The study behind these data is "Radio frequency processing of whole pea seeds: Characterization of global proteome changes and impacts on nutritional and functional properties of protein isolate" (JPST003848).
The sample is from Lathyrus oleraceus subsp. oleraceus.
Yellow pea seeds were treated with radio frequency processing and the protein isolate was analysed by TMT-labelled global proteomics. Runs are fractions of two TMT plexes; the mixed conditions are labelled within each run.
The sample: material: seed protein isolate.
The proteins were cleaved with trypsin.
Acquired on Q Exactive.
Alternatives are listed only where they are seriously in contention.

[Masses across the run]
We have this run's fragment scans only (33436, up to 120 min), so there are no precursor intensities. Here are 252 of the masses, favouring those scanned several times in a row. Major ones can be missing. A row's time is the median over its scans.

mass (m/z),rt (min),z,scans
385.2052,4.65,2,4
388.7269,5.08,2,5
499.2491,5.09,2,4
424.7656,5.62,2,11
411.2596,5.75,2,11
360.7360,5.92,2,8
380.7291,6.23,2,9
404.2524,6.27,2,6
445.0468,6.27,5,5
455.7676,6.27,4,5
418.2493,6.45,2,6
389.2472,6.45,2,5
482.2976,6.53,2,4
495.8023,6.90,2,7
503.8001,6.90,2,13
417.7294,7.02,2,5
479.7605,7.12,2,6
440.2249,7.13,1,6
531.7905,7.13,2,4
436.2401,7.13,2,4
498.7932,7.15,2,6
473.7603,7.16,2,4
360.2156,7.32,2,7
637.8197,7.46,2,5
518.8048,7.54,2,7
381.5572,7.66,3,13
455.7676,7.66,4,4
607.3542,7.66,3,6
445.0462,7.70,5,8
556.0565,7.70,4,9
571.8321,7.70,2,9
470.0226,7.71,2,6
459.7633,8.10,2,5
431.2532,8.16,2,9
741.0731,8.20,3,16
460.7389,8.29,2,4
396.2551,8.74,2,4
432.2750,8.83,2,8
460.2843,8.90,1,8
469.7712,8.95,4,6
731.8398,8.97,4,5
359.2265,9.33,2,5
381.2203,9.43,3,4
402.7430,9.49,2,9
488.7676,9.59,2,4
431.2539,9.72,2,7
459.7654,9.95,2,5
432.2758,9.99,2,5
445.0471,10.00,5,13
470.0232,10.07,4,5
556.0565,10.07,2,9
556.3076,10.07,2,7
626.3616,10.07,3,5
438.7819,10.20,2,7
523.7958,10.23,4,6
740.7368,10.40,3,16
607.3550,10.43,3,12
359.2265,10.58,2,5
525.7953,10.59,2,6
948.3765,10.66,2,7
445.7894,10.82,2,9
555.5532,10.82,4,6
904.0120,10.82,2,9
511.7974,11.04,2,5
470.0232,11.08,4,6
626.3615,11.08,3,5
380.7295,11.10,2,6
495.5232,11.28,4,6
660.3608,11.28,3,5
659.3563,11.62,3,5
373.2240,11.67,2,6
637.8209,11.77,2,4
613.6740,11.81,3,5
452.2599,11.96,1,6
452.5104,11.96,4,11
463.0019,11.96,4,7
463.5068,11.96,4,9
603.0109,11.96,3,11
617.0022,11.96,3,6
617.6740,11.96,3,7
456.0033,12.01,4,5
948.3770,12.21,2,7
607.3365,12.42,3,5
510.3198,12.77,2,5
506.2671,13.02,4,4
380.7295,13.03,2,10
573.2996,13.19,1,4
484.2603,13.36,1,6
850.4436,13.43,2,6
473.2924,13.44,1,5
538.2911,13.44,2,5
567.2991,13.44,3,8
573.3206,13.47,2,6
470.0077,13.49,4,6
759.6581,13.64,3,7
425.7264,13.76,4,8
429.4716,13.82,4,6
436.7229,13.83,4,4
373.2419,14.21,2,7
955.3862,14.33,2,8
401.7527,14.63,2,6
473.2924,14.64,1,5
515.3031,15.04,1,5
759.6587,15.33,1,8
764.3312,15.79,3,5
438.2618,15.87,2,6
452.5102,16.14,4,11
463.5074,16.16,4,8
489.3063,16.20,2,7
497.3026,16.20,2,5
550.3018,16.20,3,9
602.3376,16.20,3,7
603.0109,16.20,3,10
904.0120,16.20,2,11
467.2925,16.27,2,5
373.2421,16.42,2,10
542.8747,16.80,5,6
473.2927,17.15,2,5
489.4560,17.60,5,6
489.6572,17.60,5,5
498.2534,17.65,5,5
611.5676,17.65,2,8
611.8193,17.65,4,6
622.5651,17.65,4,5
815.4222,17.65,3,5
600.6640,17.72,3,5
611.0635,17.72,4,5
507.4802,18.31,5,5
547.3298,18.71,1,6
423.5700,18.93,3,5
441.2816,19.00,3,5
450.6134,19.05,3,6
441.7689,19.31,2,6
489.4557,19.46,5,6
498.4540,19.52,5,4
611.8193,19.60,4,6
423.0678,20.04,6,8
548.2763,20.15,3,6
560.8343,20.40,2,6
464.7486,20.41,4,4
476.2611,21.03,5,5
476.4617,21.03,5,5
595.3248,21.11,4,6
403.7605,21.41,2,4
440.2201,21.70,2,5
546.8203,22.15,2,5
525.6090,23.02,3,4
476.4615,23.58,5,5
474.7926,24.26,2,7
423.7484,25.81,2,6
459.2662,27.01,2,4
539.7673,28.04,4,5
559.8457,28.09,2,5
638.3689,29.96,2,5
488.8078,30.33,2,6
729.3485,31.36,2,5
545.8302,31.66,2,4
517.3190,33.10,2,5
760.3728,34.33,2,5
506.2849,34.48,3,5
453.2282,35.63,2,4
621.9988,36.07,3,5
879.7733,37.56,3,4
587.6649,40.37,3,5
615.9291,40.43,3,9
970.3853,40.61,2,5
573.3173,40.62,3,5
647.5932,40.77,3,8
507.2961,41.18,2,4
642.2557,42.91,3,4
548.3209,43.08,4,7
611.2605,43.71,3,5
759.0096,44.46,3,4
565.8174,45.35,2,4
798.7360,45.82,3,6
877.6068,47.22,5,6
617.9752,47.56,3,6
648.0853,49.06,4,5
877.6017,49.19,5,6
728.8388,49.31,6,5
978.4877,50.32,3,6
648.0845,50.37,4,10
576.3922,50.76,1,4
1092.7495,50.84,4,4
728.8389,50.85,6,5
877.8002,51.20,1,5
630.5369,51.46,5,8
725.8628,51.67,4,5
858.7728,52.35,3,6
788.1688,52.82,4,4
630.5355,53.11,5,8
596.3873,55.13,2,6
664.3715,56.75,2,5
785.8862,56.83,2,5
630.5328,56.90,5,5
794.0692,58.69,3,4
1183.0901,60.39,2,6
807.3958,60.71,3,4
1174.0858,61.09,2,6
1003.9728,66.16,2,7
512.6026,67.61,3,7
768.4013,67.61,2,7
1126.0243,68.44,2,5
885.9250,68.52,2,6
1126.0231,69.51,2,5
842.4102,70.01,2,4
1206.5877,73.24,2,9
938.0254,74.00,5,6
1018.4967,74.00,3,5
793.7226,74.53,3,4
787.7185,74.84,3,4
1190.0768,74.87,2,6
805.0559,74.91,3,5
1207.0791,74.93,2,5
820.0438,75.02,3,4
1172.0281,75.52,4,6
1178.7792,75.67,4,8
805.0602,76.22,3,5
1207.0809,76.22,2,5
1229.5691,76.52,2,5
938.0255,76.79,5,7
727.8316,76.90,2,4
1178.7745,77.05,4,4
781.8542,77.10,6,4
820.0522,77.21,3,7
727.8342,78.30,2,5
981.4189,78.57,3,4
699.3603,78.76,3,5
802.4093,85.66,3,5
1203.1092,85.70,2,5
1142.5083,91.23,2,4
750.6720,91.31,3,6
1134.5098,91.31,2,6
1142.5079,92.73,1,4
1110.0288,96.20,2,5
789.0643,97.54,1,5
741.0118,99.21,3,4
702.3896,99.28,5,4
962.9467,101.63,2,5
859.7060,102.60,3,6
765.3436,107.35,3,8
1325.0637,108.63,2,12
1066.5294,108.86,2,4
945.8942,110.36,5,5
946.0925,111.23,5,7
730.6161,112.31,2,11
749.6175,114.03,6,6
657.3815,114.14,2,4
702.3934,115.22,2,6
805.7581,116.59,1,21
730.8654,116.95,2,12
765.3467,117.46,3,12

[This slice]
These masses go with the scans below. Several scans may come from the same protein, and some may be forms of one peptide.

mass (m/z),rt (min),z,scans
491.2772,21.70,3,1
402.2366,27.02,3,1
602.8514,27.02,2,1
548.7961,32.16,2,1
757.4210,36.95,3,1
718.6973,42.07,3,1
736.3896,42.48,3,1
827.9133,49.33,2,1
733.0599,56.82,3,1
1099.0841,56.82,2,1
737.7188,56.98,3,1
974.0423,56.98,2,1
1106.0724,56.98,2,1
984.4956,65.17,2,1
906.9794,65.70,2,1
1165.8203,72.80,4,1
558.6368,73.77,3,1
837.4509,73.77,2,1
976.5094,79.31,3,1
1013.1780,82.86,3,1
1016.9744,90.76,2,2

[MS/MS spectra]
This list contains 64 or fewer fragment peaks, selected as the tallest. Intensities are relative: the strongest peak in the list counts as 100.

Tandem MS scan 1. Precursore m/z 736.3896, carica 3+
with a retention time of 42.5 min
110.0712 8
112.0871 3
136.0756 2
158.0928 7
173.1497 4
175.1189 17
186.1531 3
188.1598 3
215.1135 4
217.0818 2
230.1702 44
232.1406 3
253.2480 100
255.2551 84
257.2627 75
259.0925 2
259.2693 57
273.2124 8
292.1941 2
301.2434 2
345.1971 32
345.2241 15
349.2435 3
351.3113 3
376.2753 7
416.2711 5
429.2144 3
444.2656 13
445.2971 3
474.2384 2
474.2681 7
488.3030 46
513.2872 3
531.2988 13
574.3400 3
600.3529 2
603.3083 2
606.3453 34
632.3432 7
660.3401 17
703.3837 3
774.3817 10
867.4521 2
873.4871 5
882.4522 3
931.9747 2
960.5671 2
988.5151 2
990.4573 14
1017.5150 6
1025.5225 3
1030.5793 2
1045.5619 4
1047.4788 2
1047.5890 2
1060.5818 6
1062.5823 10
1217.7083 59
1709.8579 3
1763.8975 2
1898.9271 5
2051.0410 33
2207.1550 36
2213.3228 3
Interpretation: (tmt)-DVSENTDGLSK(tmt)EELGR - 99%
Fragment ions:
imm. R-NH3	112.09
y1-NH3	158.09
y1	175.12
y2-NH3	215.11
intact tag	230.17
y2	232.14
b1	345.20
y3	345.22
a2	416.27
b2	444.27
y4	474.27
b3-H2O	513.29
b3	531.30
int(SK(tmt)E)	574.34
y9-H2O++	600.35
y5	603.31
a4	632.34
b4	660.34
int(SK(tmt)EE)	703.38
b5	774.38
b12++	867.45
y14++	882.45
b13++	931.97
y6	960.57
b14++	988.52
b7	990.46
y7-NH3	1030.58
b8	1047.48
y9	1217.71
y14	1763.90
parent	2207.16

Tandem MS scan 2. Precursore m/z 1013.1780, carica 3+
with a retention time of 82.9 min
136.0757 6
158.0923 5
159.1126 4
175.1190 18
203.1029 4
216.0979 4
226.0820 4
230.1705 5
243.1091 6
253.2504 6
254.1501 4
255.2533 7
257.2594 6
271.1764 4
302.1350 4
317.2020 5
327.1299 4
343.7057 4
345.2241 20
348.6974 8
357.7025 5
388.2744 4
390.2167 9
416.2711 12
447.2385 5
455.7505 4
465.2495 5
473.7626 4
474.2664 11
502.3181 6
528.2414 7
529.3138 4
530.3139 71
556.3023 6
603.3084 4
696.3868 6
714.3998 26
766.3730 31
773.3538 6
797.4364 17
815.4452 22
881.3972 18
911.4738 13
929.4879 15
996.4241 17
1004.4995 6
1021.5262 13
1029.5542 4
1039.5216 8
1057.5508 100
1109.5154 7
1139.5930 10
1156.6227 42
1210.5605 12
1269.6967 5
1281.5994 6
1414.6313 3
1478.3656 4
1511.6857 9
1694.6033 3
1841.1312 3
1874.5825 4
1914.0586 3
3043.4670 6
Interpretation: (tmt)-SVNPSTNQVIASVTEATLDDYEEGLR - 99%
Fragment ions:
imm. Y	136.08
y1-NH3	158.09
y1	175.12
int(TN)	216.10
intact tag	230.17
int(NQ)	243.11
y2-NH3	271.18
int(TEA)	302.14
b1	317.20
y3	345.22
a2	388.27
b2	416.27
y4	474.27
a3	502.32
int(PSTNQ)	528.24
b3	530.31
y5	603.31
b5-H2O	696.39
b5	714.40
y6	766.37
b6-H2O	797.44
b6	815.45
y7	881.40
b7-H2O	911.47
b7	929.49
y8	996.42
a8	1029.55
b8	1057.55
y9	1109.52
b9-NH3	1139.59
b9	1156.62
y10	1210.56
b10	1269.70
y11	1281.60
y13	1511.69

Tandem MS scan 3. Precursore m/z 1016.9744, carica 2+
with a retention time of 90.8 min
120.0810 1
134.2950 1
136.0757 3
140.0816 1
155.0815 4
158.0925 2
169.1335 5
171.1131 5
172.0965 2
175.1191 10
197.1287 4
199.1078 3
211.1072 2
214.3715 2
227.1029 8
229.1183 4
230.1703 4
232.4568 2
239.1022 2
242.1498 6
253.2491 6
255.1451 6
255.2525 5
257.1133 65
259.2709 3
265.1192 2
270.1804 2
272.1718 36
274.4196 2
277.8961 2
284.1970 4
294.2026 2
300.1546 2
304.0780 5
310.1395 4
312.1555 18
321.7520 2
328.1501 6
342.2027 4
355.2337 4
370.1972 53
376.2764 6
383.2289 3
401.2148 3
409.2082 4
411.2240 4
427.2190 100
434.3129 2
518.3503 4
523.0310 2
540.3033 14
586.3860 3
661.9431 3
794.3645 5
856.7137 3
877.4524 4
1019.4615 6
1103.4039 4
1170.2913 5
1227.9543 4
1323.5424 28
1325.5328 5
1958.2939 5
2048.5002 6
Interpretation: no reliable match

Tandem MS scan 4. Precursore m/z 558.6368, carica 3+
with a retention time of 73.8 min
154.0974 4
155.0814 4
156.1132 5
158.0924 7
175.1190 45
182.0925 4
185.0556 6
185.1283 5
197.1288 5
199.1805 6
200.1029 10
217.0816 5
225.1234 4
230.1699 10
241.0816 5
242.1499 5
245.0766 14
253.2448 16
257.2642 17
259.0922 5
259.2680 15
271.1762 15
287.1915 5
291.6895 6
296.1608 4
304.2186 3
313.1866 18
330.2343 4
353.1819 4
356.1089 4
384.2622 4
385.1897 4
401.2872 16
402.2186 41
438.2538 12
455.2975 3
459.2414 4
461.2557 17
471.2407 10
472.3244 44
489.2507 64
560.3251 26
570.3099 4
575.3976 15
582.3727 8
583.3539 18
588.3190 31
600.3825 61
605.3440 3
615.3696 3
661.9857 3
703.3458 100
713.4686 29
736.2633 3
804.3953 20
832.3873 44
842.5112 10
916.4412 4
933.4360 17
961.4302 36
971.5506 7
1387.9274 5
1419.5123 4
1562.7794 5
Interpretation: (tmt)-GDSVDEEIQALLR - 99%
Fragment ions:
y1-NH3	158.09
y1	175.12
int(AL)	185.13
int(QA)	200.10
int(DE-CO)	217.08
intact tag	230.17
int(EE-H2O)	241.08
int(IQ)	242.15
int(DE)	245.08
int(EE)	259.09
y2-NH3	271.18
b1	287.19
int(IQA)	313.19
y3-NH3	384.26
y3	401.29
b2	402.22
y4-NH3	455.30
a3	461.26
b3-H2O	471.24
y4	472.32
b3	489.25
a4	560.33
b4-H2O	570.31
y5-NH3	583.35
b4	588.32
y5	600.38
b5	703.35
y6	713.47
a6	804.40
b6	832.39
y7	842.51
a7	933.44
b7	961.43
y8	971.55

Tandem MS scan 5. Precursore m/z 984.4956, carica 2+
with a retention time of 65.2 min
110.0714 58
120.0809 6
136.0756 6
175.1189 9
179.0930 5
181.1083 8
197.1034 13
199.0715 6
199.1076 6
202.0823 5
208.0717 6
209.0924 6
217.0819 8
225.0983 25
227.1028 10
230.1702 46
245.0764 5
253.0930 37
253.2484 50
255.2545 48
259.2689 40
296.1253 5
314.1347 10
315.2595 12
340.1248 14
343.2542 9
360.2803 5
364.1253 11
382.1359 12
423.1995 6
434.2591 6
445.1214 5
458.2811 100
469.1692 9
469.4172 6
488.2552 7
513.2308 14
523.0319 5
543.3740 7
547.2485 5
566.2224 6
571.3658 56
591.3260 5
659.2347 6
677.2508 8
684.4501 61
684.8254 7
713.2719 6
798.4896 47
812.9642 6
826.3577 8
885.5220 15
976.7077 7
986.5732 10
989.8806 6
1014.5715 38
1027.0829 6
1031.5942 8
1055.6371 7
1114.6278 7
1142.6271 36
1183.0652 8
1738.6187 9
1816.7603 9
Interpretation: (tmt)-LDLLNSEQPESHDEL - 99%
Fragment ions:
imm. H	110.07
int(SH-CO)	197.10
int(SE-H2O)	199.07
int(PE-CO)	199.11
int(NS)	202.08
int(PE-H2O)	209.09
int(SE)	217.08
int(SH)	225.10
int(PE)	227.10
intact tag	230.17
int(DE)	245.08
int(HD)	253.09
int(PES-H2O)	296.13
int(PES)	314.13
a1	315.26
int(SHD)	340.12
b1	343.25
int(HDE-H2O)	364.13
int(HDE)	382.14
b2	458.28
int(ESHD)	469.17
y4	513.23
a3	543.37
int(PESHD)	566.22
b3	571.37
b4	684.45
b5	798.49
y7	826.36
b6	885.52
a7	986.57
b7	1014.57
a8	1114.63
b8	1142.63

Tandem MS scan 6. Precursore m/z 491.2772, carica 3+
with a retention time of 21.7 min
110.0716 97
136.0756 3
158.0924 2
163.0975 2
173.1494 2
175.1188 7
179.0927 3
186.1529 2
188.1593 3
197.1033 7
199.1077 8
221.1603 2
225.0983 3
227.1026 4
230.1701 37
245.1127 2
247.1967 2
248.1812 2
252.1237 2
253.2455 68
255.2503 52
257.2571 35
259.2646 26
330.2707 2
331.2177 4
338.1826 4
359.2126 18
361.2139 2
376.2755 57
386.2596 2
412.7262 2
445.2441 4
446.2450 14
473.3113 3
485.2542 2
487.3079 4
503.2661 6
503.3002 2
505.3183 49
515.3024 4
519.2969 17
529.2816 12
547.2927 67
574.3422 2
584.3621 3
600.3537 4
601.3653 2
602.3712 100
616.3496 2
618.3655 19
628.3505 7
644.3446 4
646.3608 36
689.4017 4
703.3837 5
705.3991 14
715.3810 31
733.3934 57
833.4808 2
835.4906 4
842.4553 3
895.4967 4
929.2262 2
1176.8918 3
Interpretation: (tmt)-ESTVSHPEK(tmt) - 99%
Fragment ions:
imm. H	110.07
int(SH-CO)	197.10
int(PE-CO)	199.11
int(SH)	225.10
int(PE)	227.10
intact tag	230.17
a1	331.22
b1	359.21
y4-H2O++	361.21
y1	376.28
b2	446.25
y2-H2O	487.31
y2	505.32
a3	519.30
b3-H2O	529.28
b3	547.29
y3-H2O	584.36
y3	602.37
a4	618.37
b4-H2O	628.35
b4	646.36
a5	705.40
b5-H2O	715.38
b5	733.39

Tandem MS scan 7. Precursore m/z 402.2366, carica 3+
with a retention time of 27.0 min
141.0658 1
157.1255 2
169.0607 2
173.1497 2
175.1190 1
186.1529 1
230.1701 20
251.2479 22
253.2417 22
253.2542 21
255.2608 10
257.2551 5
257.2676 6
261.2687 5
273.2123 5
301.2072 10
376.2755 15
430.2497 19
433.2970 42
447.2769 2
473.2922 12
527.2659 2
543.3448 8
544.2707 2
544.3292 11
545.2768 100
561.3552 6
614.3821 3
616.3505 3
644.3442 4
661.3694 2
Interpretation: (tmt)-AEDVQGK(tmt) - 99%
Fragment ions:
intact tag	230.17
a1	273.21
b1	301.21
y1	376.28
b2	430.25
y2	433.30
b3-H2O	527.27
y3-H2O	543.34
y3-NH3	544.33
b3	545.28
y3	561.36
a4	616.35
b4	644.34

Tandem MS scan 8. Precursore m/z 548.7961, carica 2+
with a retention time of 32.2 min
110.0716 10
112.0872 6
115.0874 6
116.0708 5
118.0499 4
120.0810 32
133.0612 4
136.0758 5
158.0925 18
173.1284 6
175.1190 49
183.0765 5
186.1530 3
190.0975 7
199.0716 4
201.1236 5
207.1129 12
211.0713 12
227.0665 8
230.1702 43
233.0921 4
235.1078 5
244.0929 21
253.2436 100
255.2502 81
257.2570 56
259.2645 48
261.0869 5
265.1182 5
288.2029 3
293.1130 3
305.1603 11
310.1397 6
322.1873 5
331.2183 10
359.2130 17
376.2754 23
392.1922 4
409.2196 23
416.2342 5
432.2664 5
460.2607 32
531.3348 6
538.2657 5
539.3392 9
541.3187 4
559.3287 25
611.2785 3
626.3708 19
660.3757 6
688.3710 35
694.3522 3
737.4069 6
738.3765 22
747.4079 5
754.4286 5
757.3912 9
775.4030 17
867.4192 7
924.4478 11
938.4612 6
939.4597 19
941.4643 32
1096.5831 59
Interpretation: (tmt)-ETVESFR - 99%
Fragment ions:
imm. R-NH3	112.09
imm. F	120.08
y1-NH3	158.09
y1	175.12
intact tag	230.17
y2-NH3	305.16
y2	322.19
a1	331.22
b1	359.21
y3-NH3	392.19
y3	409.22
a2	432.27
b2	460.26
a3	531.33
y4	538.27
b3-H2O	541.32
b3	559.33
a4	660.38
b4	688.37
y6	738.38
a5	747.41
b5-H2O	757.39
b5	775.40
parent	1096.58

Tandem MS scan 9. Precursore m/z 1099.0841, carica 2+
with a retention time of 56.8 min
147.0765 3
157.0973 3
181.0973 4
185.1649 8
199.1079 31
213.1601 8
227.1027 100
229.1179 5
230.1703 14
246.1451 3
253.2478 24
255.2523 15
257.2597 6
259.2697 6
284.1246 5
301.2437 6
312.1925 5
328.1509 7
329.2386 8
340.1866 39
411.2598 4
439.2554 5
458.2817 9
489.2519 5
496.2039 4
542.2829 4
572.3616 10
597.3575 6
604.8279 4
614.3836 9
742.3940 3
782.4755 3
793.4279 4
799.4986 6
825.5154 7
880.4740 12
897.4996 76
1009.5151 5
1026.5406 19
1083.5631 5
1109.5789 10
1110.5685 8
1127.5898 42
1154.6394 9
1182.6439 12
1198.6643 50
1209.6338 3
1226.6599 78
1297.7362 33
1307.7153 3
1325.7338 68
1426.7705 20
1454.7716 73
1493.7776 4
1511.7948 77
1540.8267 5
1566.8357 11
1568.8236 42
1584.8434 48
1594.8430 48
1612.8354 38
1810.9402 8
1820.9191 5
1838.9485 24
Interpretation: (tmt)-VERPADETVVEGTPEIVGA - 99%
Fragment ions:
y2	147.08
int(VG)	157.10
int(TP-H2O)	181.10
int(IV-CO)	185.16
int(TP)	199.11
int(IV)	213.16
int(PE)	227.10
int(VE)	229.12
intact tag	230.17
y3	246.15
int(PAD)	284.12
a1	301.24
int(TPE)	328.15
b1	329.24
int(PEI)	340.19
int(PEIV)	439.26
b2	458.28
b3-NH3	597.36
b9-H2O++	604.83
b3	614.38
b5	782.48
b6-NH3	880.47
b6	897.50
b7-NH3	1009.52
b7	1026.54
b8-H2O	1109.58
b8-NH3	1110.57
b8	1127.59
a9	1198.66
b9-NH3	1209.63
b9	1226.66
a10	1297.74
b10-H2O	1307.72
b10	1325.73
a11	1426.77
b11	1454.77
b12-H2O	1493.78
b12	1511.79
a13	1584.84
b13-H2O	1594.84
b13	1612.84
a15	1810.94
b15-H2O	1820.92
b15	1838.95

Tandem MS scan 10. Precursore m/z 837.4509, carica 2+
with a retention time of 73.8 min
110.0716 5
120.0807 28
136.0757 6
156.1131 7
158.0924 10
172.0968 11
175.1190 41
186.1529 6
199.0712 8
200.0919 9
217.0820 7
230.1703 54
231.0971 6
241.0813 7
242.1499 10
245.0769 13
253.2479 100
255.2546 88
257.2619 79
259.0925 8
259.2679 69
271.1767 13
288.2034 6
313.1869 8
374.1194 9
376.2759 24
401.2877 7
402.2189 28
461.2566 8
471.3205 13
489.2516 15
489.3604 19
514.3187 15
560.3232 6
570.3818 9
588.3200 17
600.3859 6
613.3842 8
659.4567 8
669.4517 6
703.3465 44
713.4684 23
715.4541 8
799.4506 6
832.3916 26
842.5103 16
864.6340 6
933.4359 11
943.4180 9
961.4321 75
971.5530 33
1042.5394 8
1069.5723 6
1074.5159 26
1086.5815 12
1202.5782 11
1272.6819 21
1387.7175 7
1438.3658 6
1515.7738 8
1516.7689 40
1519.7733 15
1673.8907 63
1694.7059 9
The same neutral mass as scan 4, in a different charge state and at about the same time. Shared peaks include that scan's b6, b7, y1, y3, y5, y6, y7 and y8.
Interpretation: (tmt)-GDSVDEEIQALLR - 99%
Fragment ions:
y1-NH3	158.09
y1	175.12
intact tag	230.17
y2-NH3	271.18
y2	288.20
int(IQA)	313.19
int(DEE)	374.12
y3	401.29
b2	402.22
a3	461.26
b3	489.25
a4	560.32
b4	588.32
y5	600.39
b5	703.35
y6	713.47
b6	832.39
y7	842.51
a7	933.44
b7-H2O	943.42
b7	961.43
y8	971.55
b8	1074.52
y9	1086.58
b9	1202.58
y11	1272.68
y12	1387.72
parent	1673.89

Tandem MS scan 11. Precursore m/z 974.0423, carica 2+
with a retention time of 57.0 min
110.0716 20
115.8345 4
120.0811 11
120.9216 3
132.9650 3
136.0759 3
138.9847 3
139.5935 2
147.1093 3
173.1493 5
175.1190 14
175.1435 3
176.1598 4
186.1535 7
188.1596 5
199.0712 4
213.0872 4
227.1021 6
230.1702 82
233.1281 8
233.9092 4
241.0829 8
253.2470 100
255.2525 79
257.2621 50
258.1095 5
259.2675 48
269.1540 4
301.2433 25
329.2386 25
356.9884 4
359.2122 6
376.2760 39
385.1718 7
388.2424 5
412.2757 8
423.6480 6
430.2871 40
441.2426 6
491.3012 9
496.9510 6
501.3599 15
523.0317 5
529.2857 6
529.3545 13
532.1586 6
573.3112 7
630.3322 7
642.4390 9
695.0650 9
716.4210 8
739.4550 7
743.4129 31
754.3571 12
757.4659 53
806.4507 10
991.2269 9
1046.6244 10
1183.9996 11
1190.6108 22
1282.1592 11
Interpretation: (tmt)-VTVIDPTADESVDK(tmt) - 85%
Fragment ions:
intact tag	230.17
a1	301.24
b1	329.24
y1	376.28
int(DPTA)	385.17
b2-H2O	412.28
b2	430.29
y2	491.30
a3	501.36
b3	529.35
b4	642.44
b5-H2O	739.46
b5	757.47
y5	806.45
y9	1190.61

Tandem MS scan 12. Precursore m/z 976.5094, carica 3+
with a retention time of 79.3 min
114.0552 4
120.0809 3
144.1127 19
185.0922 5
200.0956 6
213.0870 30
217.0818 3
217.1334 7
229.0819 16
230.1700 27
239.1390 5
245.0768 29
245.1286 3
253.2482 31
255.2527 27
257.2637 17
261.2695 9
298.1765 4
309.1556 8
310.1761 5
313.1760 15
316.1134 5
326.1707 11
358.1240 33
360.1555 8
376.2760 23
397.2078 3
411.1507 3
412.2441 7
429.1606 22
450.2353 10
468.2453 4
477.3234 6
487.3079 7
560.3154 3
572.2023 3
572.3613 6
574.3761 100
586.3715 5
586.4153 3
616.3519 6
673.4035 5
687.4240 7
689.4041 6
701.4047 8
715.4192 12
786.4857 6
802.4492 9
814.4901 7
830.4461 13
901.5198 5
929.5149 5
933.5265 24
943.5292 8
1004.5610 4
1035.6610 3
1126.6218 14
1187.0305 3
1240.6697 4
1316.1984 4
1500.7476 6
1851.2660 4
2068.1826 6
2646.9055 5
Interpretation: (ac)-ADEAQIDVK(tmt)EEVPDIAPFDPTK(tmt) - 90%
Fragment ions:
b1	114.06
imm. F	120.08
b2	229.08
intact tag	230.17
int(DEA)	316.11
int(EVP)	326.17
b3	358.12
int(PFD)	360.16
y1	376.28
int(PDIA)	397.21
b4-H2O	411.15
b4	429.16
y2	477.32
int(DVK(tmt))	572.36
y3	574.38
int(K(tmt)EE)	616.35
y4	689.40
int(DVK(tmt)E)	701.40
int(VK(tmt)EE)	715.42
y6	933.53
y7	1004.56

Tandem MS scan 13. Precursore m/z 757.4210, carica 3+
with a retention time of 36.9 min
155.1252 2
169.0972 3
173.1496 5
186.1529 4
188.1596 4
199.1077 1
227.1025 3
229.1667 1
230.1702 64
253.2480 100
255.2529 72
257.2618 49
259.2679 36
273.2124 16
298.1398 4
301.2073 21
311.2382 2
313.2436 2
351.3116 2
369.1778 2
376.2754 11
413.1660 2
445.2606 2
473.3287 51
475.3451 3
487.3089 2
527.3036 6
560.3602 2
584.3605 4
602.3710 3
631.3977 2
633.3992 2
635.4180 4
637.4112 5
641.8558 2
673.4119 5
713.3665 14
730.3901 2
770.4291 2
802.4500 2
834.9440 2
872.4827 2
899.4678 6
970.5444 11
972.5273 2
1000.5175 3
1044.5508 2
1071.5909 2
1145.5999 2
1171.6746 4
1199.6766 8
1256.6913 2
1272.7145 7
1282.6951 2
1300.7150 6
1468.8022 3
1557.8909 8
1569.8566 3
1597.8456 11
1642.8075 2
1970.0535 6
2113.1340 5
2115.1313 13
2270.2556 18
Interpretation: (tmt)-APEADK(tmt)ETPAEAEPK(tmt) - 99%
Fragment ions:
intact tag	230.17
a1	273.21
int(PEA)	298.14
b1	301.21
int(PAEA)	369.18
y1	376.28
int(PEAD)	413.17
y2	473.33
b3	527.30
y3-H2O	584.36
y3	602.37
b8-H2O++	641.86
y4	673.41
b5	713.37
int(PEADK(tmt))	770.43
y5	802.45
b12++	834.94
y12++	872.48
b13++	899.47
y7	970.54
y8	1071.59
a7	1171.67
b7	1199.68
a8	1272.71
b8-H2O	1282.70
b8	1300.72
b10	1468.80
y10	1557.89
a11	1569.86
b11	1597.85
y14	1970.05
parent	2270.26

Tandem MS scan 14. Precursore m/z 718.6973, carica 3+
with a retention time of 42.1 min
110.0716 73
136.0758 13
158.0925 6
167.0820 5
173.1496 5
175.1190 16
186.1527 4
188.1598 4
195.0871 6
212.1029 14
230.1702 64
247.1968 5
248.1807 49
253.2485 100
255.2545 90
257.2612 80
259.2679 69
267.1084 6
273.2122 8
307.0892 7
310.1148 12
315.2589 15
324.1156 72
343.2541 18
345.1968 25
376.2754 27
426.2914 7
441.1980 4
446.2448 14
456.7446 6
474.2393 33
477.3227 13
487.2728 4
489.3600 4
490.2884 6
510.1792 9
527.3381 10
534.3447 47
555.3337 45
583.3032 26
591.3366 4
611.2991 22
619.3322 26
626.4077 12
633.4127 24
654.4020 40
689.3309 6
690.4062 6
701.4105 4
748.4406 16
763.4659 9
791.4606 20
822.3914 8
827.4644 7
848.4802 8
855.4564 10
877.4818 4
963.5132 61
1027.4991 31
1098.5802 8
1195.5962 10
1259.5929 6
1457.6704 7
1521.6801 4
Interpretation: (tmt)-LM(ox)EVHGDYSEDVGTK(tmt) - 99%
Fragment ions:
imm. H	110.07
imm. Y	136.08
intact tag	230.17
int(HGD)	310.11
a1	315.26
b1	343.25
y1	376.28
b2-CH4SO	426.29
b6++	456.74
y2	477.32
b2	490.29
y3	534.34
b3-CH4SO	555.33
a3	591.34
b3	619.33
y4	633.41
b4-CH4SO	654.40
y5	748.44
b5-CH4SO	791.46
a5	827.46
b6-CH4SO	848.48
b5	855.46
y6	877.48
b7-CH4SO	963.51
b7	1027.50
b9-H2O	1259.59
b11-CH4SO	1457.67
b11	1521.68

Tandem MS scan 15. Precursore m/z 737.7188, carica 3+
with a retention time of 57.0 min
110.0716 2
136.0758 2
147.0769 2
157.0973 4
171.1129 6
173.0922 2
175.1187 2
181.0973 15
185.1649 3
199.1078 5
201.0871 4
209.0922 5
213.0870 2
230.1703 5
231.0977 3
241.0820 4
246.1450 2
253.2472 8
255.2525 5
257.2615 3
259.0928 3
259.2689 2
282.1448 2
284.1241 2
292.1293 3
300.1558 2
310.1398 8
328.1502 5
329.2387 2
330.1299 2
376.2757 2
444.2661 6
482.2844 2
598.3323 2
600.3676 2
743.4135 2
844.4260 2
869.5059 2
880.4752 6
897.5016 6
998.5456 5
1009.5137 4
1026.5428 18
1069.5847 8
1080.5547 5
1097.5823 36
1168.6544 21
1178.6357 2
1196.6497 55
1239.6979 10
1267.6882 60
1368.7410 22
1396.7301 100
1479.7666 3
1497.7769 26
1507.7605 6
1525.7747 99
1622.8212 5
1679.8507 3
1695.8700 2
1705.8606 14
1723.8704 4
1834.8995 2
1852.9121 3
Interpretation: (tmt)-VDRPAEEAVAEEPTEIVGA - 99%
Fragment ions:
y2	147.08
int(VG)	157.10
int(AV)	171.11
int(AE-CO)	173.09
int(PT-H2O)	181.10
int(PT)	199.11
int(AE)	201.09
int(TE-H2O)	213.09
intact tag	230.17
int(TE)	231.10
int(EE-H2O)	241.08
y3	246.15
int(EE)	259.09
int(EAV-H2O)	282.14
int(EAV)	300.16
int(EPT-H2O)	310.14
int(EPT)	328.15
b1	329.24
int(AEE)	330.13
b2	444.27
b3	600.37
a6	869.51
b6-NH3	880.48
b6	897.50
a7	998.55
b7-NH3	1009.51
b7	1026.54
a8	1069.58
b8-NH3	1080.55
b8	1097.58
a9	1168.65
b9-H2O	1178.64
b9	1196.65
a10	1239.70
b10	1267.69
a11	1368.74
b11	1396.73
a12	1497.78
b12-H2O	1507.76
b12	1525.77
b13	1622.82
a14	1695.87
b14-H2O	1705.86
b14	1723.87
b15-H2O	1834.90
b15	1852.91

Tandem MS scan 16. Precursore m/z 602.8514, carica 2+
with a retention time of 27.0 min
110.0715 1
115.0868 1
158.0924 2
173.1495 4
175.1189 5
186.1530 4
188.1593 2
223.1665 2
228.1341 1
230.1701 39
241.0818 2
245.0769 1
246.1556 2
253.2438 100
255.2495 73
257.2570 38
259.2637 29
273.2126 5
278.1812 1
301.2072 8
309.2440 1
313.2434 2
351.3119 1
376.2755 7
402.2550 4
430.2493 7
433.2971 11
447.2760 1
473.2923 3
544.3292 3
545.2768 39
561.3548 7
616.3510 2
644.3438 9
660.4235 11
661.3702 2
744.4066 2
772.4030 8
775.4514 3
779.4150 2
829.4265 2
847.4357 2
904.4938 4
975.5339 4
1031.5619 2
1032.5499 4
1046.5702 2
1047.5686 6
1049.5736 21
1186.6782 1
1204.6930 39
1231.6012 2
Same neutral mass as scan 7, at another charge and at about the same time. The peaks in common include scan 7's b1, b2, b3, b4, y1, y2 and y3.
Interpretation: (tmt)-AEDVQGK(tmt) - 99%
Fragment ions:
intact tag	230.17
a1	273.21
b1	301.21
y1	376.28
a2	402.26
b2	430.25
y2	433.30
y3-NH3	544.33
b3	545.28
y3	561.35
a4	616.35
b4	644.34
y4	660.42
a5	744.41
b5	772.40
y5	775.45
b6	829.43
y6	904.49
parent	1204.69

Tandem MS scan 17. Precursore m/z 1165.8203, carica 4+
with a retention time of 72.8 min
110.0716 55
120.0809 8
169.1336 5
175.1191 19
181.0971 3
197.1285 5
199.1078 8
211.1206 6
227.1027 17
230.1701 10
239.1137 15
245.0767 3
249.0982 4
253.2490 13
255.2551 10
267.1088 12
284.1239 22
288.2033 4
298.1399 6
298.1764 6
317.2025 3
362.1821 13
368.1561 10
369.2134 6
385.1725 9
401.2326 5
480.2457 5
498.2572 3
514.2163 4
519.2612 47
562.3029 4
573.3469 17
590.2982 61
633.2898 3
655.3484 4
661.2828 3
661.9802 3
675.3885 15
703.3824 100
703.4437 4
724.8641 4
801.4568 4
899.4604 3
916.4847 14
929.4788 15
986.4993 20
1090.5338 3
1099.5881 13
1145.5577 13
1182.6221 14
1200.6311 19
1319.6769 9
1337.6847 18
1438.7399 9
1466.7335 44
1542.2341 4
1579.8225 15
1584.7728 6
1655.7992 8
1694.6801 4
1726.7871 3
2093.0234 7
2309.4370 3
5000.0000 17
Interpretation: (tmt)-SSDALPEGLTHELPTADEFQNPVTPEAPINDNDDLDELRR - 99%
Fragment ions:
imm. H	110.07
imm. F	120.08
int(PV-CO)	169.13
y1	175.12
int(PT-H2O)	181.10
int(PV)	197.13
int(PT)	199.11
int(TH-CO)	211.12
int(PE)	227.10
intact tag	230.17
int(TH)	239.11
int(DE)	245.08
int(HE-H2O)	249.10
int(HE)	267.11
int(PEG)	284.12
int(PEA)	298.14
int(PVT)	298.18
b1	317.20
int(THE)	368.16
int(PTAD)	385.17
y6++	401.23
int(PEGLT)	498.26
int(PTADE)	514.22
b3	519.26
a4	562.30
y4	573.35
b4	590.30
int(PTADEF)	661.28
a5	675.39
b5	703.38
b12-H2O++	724.86
y6	801.46
y7-NH3	899.46
y7	916.48
b7	929.48
b8	986.50
b9	1099.59
y9	1145.56
b10-H2O	1182.62
b10	1200.63
b11-H2O	1319.68
b11	1337.68
a12	1438.74
b12	1466.73
b13	1579.82
y13	1584.77
y14	1655.80
b18	2093.02

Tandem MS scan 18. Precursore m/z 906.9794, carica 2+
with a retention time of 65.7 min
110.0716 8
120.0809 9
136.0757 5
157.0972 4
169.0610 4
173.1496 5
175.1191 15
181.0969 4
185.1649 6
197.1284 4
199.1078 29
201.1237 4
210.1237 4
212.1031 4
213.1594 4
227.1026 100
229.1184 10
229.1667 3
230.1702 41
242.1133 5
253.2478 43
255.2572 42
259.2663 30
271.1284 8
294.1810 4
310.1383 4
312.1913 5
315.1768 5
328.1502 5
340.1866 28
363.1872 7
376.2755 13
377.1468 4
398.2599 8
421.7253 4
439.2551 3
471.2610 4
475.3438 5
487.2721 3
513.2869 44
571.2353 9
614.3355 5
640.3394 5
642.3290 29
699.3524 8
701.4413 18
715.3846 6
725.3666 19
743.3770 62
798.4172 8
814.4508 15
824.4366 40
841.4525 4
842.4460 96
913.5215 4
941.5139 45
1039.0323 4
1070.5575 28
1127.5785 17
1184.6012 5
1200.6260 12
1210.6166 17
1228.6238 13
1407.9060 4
Compared with scan 9, this peptide measures about 384.21 Da lighter. Moved by the same mass: that scan's b5 to 398.26 (b2 here), b6 to 513.29 (b3 here), b7 to 642.33 (b4 here), b8 to 743.38 (b5 here), b9 to 842.45 (b6 here).
Interpretation: (tmt)-PADETVVEGTPEIVGA - 99%
Fragment ions:
int(VG)	157.10
int(TP-H2O)	181.10
int(IV-CO)	185.16
int(TP)	199.11
int(TV)	201.12
int(IV)	213.16
int(PE)	227.10
int(VE)	229.12
intact tag	230.17
int(TPE-H2O)	310.14
int(TPE)	328.15
int(PEI)	340.19
b2	398.26
int(PEIV)	439.26
b3	513.29
a4	614.34
b4	642.33
a5	715.38
b5-H2O	725.37
b5	743.38
a6	814.45
b6-H2O	824.44
b6	842.45
a7	913.52
b7	941.51
b8	1070.56
b9	1127.58
a10	1200.63
b10-H2O	1210.62
b10	1228.62

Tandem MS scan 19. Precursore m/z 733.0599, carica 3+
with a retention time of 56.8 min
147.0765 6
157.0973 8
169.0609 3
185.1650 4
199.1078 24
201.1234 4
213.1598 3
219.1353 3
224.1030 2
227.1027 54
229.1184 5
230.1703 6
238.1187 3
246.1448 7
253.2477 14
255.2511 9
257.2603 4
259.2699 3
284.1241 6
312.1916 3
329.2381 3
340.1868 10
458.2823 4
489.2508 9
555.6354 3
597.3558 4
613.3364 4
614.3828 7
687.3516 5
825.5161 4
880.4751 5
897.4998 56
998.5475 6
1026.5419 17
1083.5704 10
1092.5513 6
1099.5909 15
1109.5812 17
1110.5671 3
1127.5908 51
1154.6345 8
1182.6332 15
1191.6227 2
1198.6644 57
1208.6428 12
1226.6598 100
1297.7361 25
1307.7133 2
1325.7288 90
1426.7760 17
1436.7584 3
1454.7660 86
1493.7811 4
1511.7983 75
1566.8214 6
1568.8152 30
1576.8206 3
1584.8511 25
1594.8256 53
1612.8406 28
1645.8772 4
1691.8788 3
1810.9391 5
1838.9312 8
The same neutral mass as scan 9, at another charge and at about the same time. Shared peaks include that scan's b9, b10, b11, b12, b13, b15, y2 and y3.
Interpretation: (tmt)-VERPADETVVEGTPEIVGA - 99%
Fragment ions:
y2	147.08
int(VG)	157.10
int(IV-CO)	185.17
int(TP)	199.11
int(TV)	201.12
int(IV)	213.16
int(PE)	227.10
int(VE)	229.12
intact tag	230.17
y3	246.14
int(PAD)	284.12
b1	329.24
int(PEI)	340.19
b2	458.28
b3-NH3	597.36
b3	614.38
b6-NH3	880.48
b6	897.50
a7	998.55
b7	1026.54
a8	1099.59
b8-H2O	1109.58
b8-NH3	1110.57
b8	1127.59
a9	1198.66
b9-H2O	1208.64
b9	1226.66
a10	1297.74
b10-H2O	1307.71
b10	1325.73
a11	1426.78
b11-H2O	1436.76
b11	1454.77
b12-H2O	1493.78
b12	1511.80
a13	1584.85
b13-H2O	1594.83
b13	1612.84
b14-H2O	1691.88
a15	1810.94
b15	1838.93

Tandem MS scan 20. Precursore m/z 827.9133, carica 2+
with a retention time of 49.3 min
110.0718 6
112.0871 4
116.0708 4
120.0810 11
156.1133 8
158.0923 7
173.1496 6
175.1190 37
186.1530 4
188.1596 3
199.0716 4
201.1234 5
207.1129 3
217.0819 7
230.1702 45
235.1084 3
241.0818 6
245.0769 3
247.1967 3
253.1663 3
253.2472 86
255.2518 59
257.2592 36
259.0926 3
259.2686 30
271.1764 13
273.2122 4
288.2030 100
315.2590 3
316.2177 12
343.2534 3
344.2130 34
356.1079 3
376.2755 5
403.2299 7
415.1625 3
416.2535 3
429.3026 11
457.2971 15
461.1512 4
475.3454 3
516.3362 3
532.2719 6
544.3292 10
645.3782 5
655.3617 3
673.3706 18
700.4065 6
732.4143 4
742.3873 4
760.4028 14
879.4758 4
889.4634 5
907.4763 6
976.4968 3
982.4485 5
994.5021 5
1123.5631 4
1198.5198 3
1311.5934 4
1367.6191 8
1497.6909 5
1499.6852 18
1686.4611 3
Interpretation: (tmt)-NLSESFSEEDLR - 99%
Fragment ions:
imm. R-NH3	112.09
imm. F	120.08
y1-NH3	158.09
y1	175.12
int(SE-H2O)	199.07
int(LS)	201.12
int(SF-CO)	207.11
int(SE)	217.08
intact tag	230.17
int(SF)	235.11
int(EE-H2O)	241.08
int(ED)	245.08
int(EE)	259.09
y2-NH3	271.18
y2	288.20
a1	316.22
b1	344.21
y3	403.23
a2	429.30
b2	457.30
int(SEED)	461.15
a3	516.34
y4	532.27
b3	544.33
a4	645.38
b4-H2O	655.36
b4	673.37
b5-H2O	742.39
b5	760.40
a6	879.48
b6-H2O	889.46
b6	907.48
b7-H2O	976.50
y8	982.45
b7	994.50
y10	1198.52
b10	1367.62

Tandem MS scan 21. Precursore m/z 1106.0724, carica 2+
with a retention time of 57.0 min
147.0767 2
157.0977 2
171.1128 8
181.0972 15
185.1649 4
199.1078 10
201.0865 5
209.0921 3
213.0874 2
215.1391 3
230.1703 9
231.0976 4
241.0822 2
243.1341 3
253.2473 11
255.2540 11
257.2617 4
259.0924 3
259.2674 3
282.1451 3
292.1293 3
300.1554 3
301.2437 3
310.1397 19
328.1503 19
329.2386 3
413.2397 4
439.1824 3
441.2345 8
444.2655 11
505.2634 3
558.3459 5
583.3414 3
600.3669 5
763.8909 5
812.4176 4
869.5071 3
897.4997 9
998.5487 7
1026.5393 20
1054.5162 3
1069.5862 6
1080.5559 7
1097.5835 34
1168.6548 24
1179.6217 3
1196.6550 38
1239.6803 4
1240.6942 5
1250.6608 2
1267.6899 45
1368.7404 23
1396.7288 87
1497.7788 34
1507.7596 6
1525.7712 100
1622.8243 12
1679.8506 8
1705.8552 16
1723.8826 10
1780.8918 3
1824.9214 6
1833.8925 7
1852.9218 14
The same neutral mass as scan 15, in a different charge state and at about the same time. Recurring here: that scan's b9, b10, b11, b12, b13, b14, b15 and y2.
Interpretation: (tmt)-VDRPAEEAVAEEPTEIVGA - 99%
Fragment ions:
y2	147.08
int(VG)	157.10
int(AV)	171.11
int(PT-H2O)	181.10
int(PT)	199.11
int(AE)	201.09
int(TE-H2O)	213.09
int(EI-CO)	215.14
intact tag	230.17
int(TE)	231.10
int(EE-H2O)	241.08
int(EI)	243.13
int(EE)	259.09
int(EAV-H2O)	282.15
int(EAV)	300.16
a1	301.24
int(EPT-H2O)	310.14
int(EPT)	328.15
b1	329.24
int(PTEI)	441.23
b2	444.27
b3-NH3	583.34
b3	600.37
a6	869.51
b6	897.50
a7	998.55
b7	1026.54
a8	1069.59
b8-NH3	1080.56
b8	1097.58
a9	1168.65
b9-NH3	1179.62
b9	1196.66
b10-NH3	1250.66
b10	1267.69
a11	1368.74
b11	1396.73
a12	1497.78
b12-H2O	1507.76
b12	1525.77
b13	1622.82
b14-H2O	1705.86
b14	1723.88
a15	1824.92
b15	1852.92

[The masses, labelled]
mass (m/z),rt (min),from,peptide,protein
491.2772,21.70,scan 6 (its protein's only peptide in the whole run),(tmt)-ESTVSHPEK(tmt),Phenylcoumaran benzylic ether reductase Betv6 (A0A9D5BCX8) (rests on one peptide)
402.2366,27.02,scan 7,(tmt)-AEDVQGK(tmt),Small ribosomal subunit protein eS1 (A0A9D5AY71)
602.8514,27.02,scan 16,(tmt)-AEDVQGK(tmt),Small ribosomal subunit protein eS1 (A0A9D5AY71)
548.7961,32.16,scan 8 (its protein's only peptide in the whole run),(tmt)-ETVESFR,a variant or close relative of NAD-dependent epimerase/dehydratase domain-containing protein (A0A9D5B967) (rests on one peptide)
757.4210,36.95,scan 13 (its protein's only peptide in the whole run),(tmt)-APEADK(tmt)ETPAEAEPK(tmt),Uncharacterized protein (A0A9D4VH50) (rests on one peptide)
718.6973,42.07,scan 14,(tmt)-LM(ox)EVHGDYSEDVGTK(tmt),Small ribosomal subunit protein eS1 (A0A9D5AY71)
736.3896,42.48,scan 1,(tmt)-DVSENTDGLSK(tmt)EELGR,Glucosidase 2 subunit beta (A0A9D4VNM4)
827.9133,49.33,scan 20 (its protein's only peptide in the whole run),(tmt)-NLSESFSEEDLR,Polyadenylate-binding protein (A0A9D4W2D5) (rests on one peptide)
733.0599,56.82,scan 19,(tmt)-VERPADETVVEGTPEIVGA,Small ribosomal subunit protein eS1 (A0A9D5AY71)
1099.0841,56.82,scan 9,(tmt)-VERPADETVVEGTPEIVGA,Small ribosomal subunit protein eS1 (A0A9D5AY71)
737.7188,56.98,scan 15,(tmt)-VDRPAEEAVAEEPTEIVGA,a variant or close relative of Small ribosomal subunit protein eS1 (A0A9D5AY71)
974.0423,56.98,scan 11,(tmt)-VTVIDPTADESVDK(tmt),Eukaryotic translation initiation factor 2 subunit beta (A0A9D4YE15)
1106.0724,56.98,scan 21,(tmt)-VDRPAEEAVAEEPTEIVGA,a variant or close relative of Small ribosomal subunit protein eS1 (A0A9D5AY71)
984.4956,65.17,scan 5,(tmt)-LDLLNSEQPESHDEL,Glucosidase 2 subunit beta (A0A9D4VNM4)
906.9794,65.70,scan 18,(tmt)-PADETVVEGTPEIVGA,Small ribosomal subunit protein eS1 (A0A9D5AY71)
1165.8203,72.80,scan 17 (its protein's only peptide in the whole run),(tmt)-SSDALPEGLTHELPTADEFQNPVTPEAPINDNDDLDELRR,Ubiquitin-like modifier-activating enzyme 5 (A0A9D5AE22) (rests on one peptide)
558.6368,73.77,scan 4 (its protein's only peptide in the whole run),(tmt)-GDSVDEEIQALLR,cytokinin dehydrogenase (A0A9D5ACI4) (rests on one peptide)
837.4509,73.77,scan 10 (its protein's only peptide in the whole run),(tmt)-GDSVDEEIQALLR,cytokinin dehydrogenase (A0A9D5ACI4) (rests on one peptide)
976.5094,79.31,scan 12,(ac)-ADEAQIDVK(tmt)EEVPDIAPFDPTK(tmt),a variant or close relative of Eukaryotic translation initiation factor 2 subunit beta (A0A9D4YE15)
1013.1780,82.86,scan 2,(tmt)-SVNPSTNQVIASVTEATLDDYEEGLR,Aldehyde dehydrogenase family 7 member A1 (P25795)
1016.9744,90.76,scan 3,no label,-

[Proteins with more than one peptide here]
- Scans 1 and 5: 2 peptides of Glucosidase 2 subunit beta (KIW84_073428, A0A9D4VNM4). These scans cover residues 331-346 and 616-630 of its 638 residues.
- Scans 7, 9, 14, 15, 16, 18, 19 and 21: 5 peptides of Small ribosomal subunit protein eS1 (KIW84_046421, A0A9D5AY71) or of its close relatives.
- Scans 11 and 12: 2 peptides of Eukaryotic translation initiation factor 2 subunit beta (KIW84_021606, A0A9D4YE15) or of its close relatives.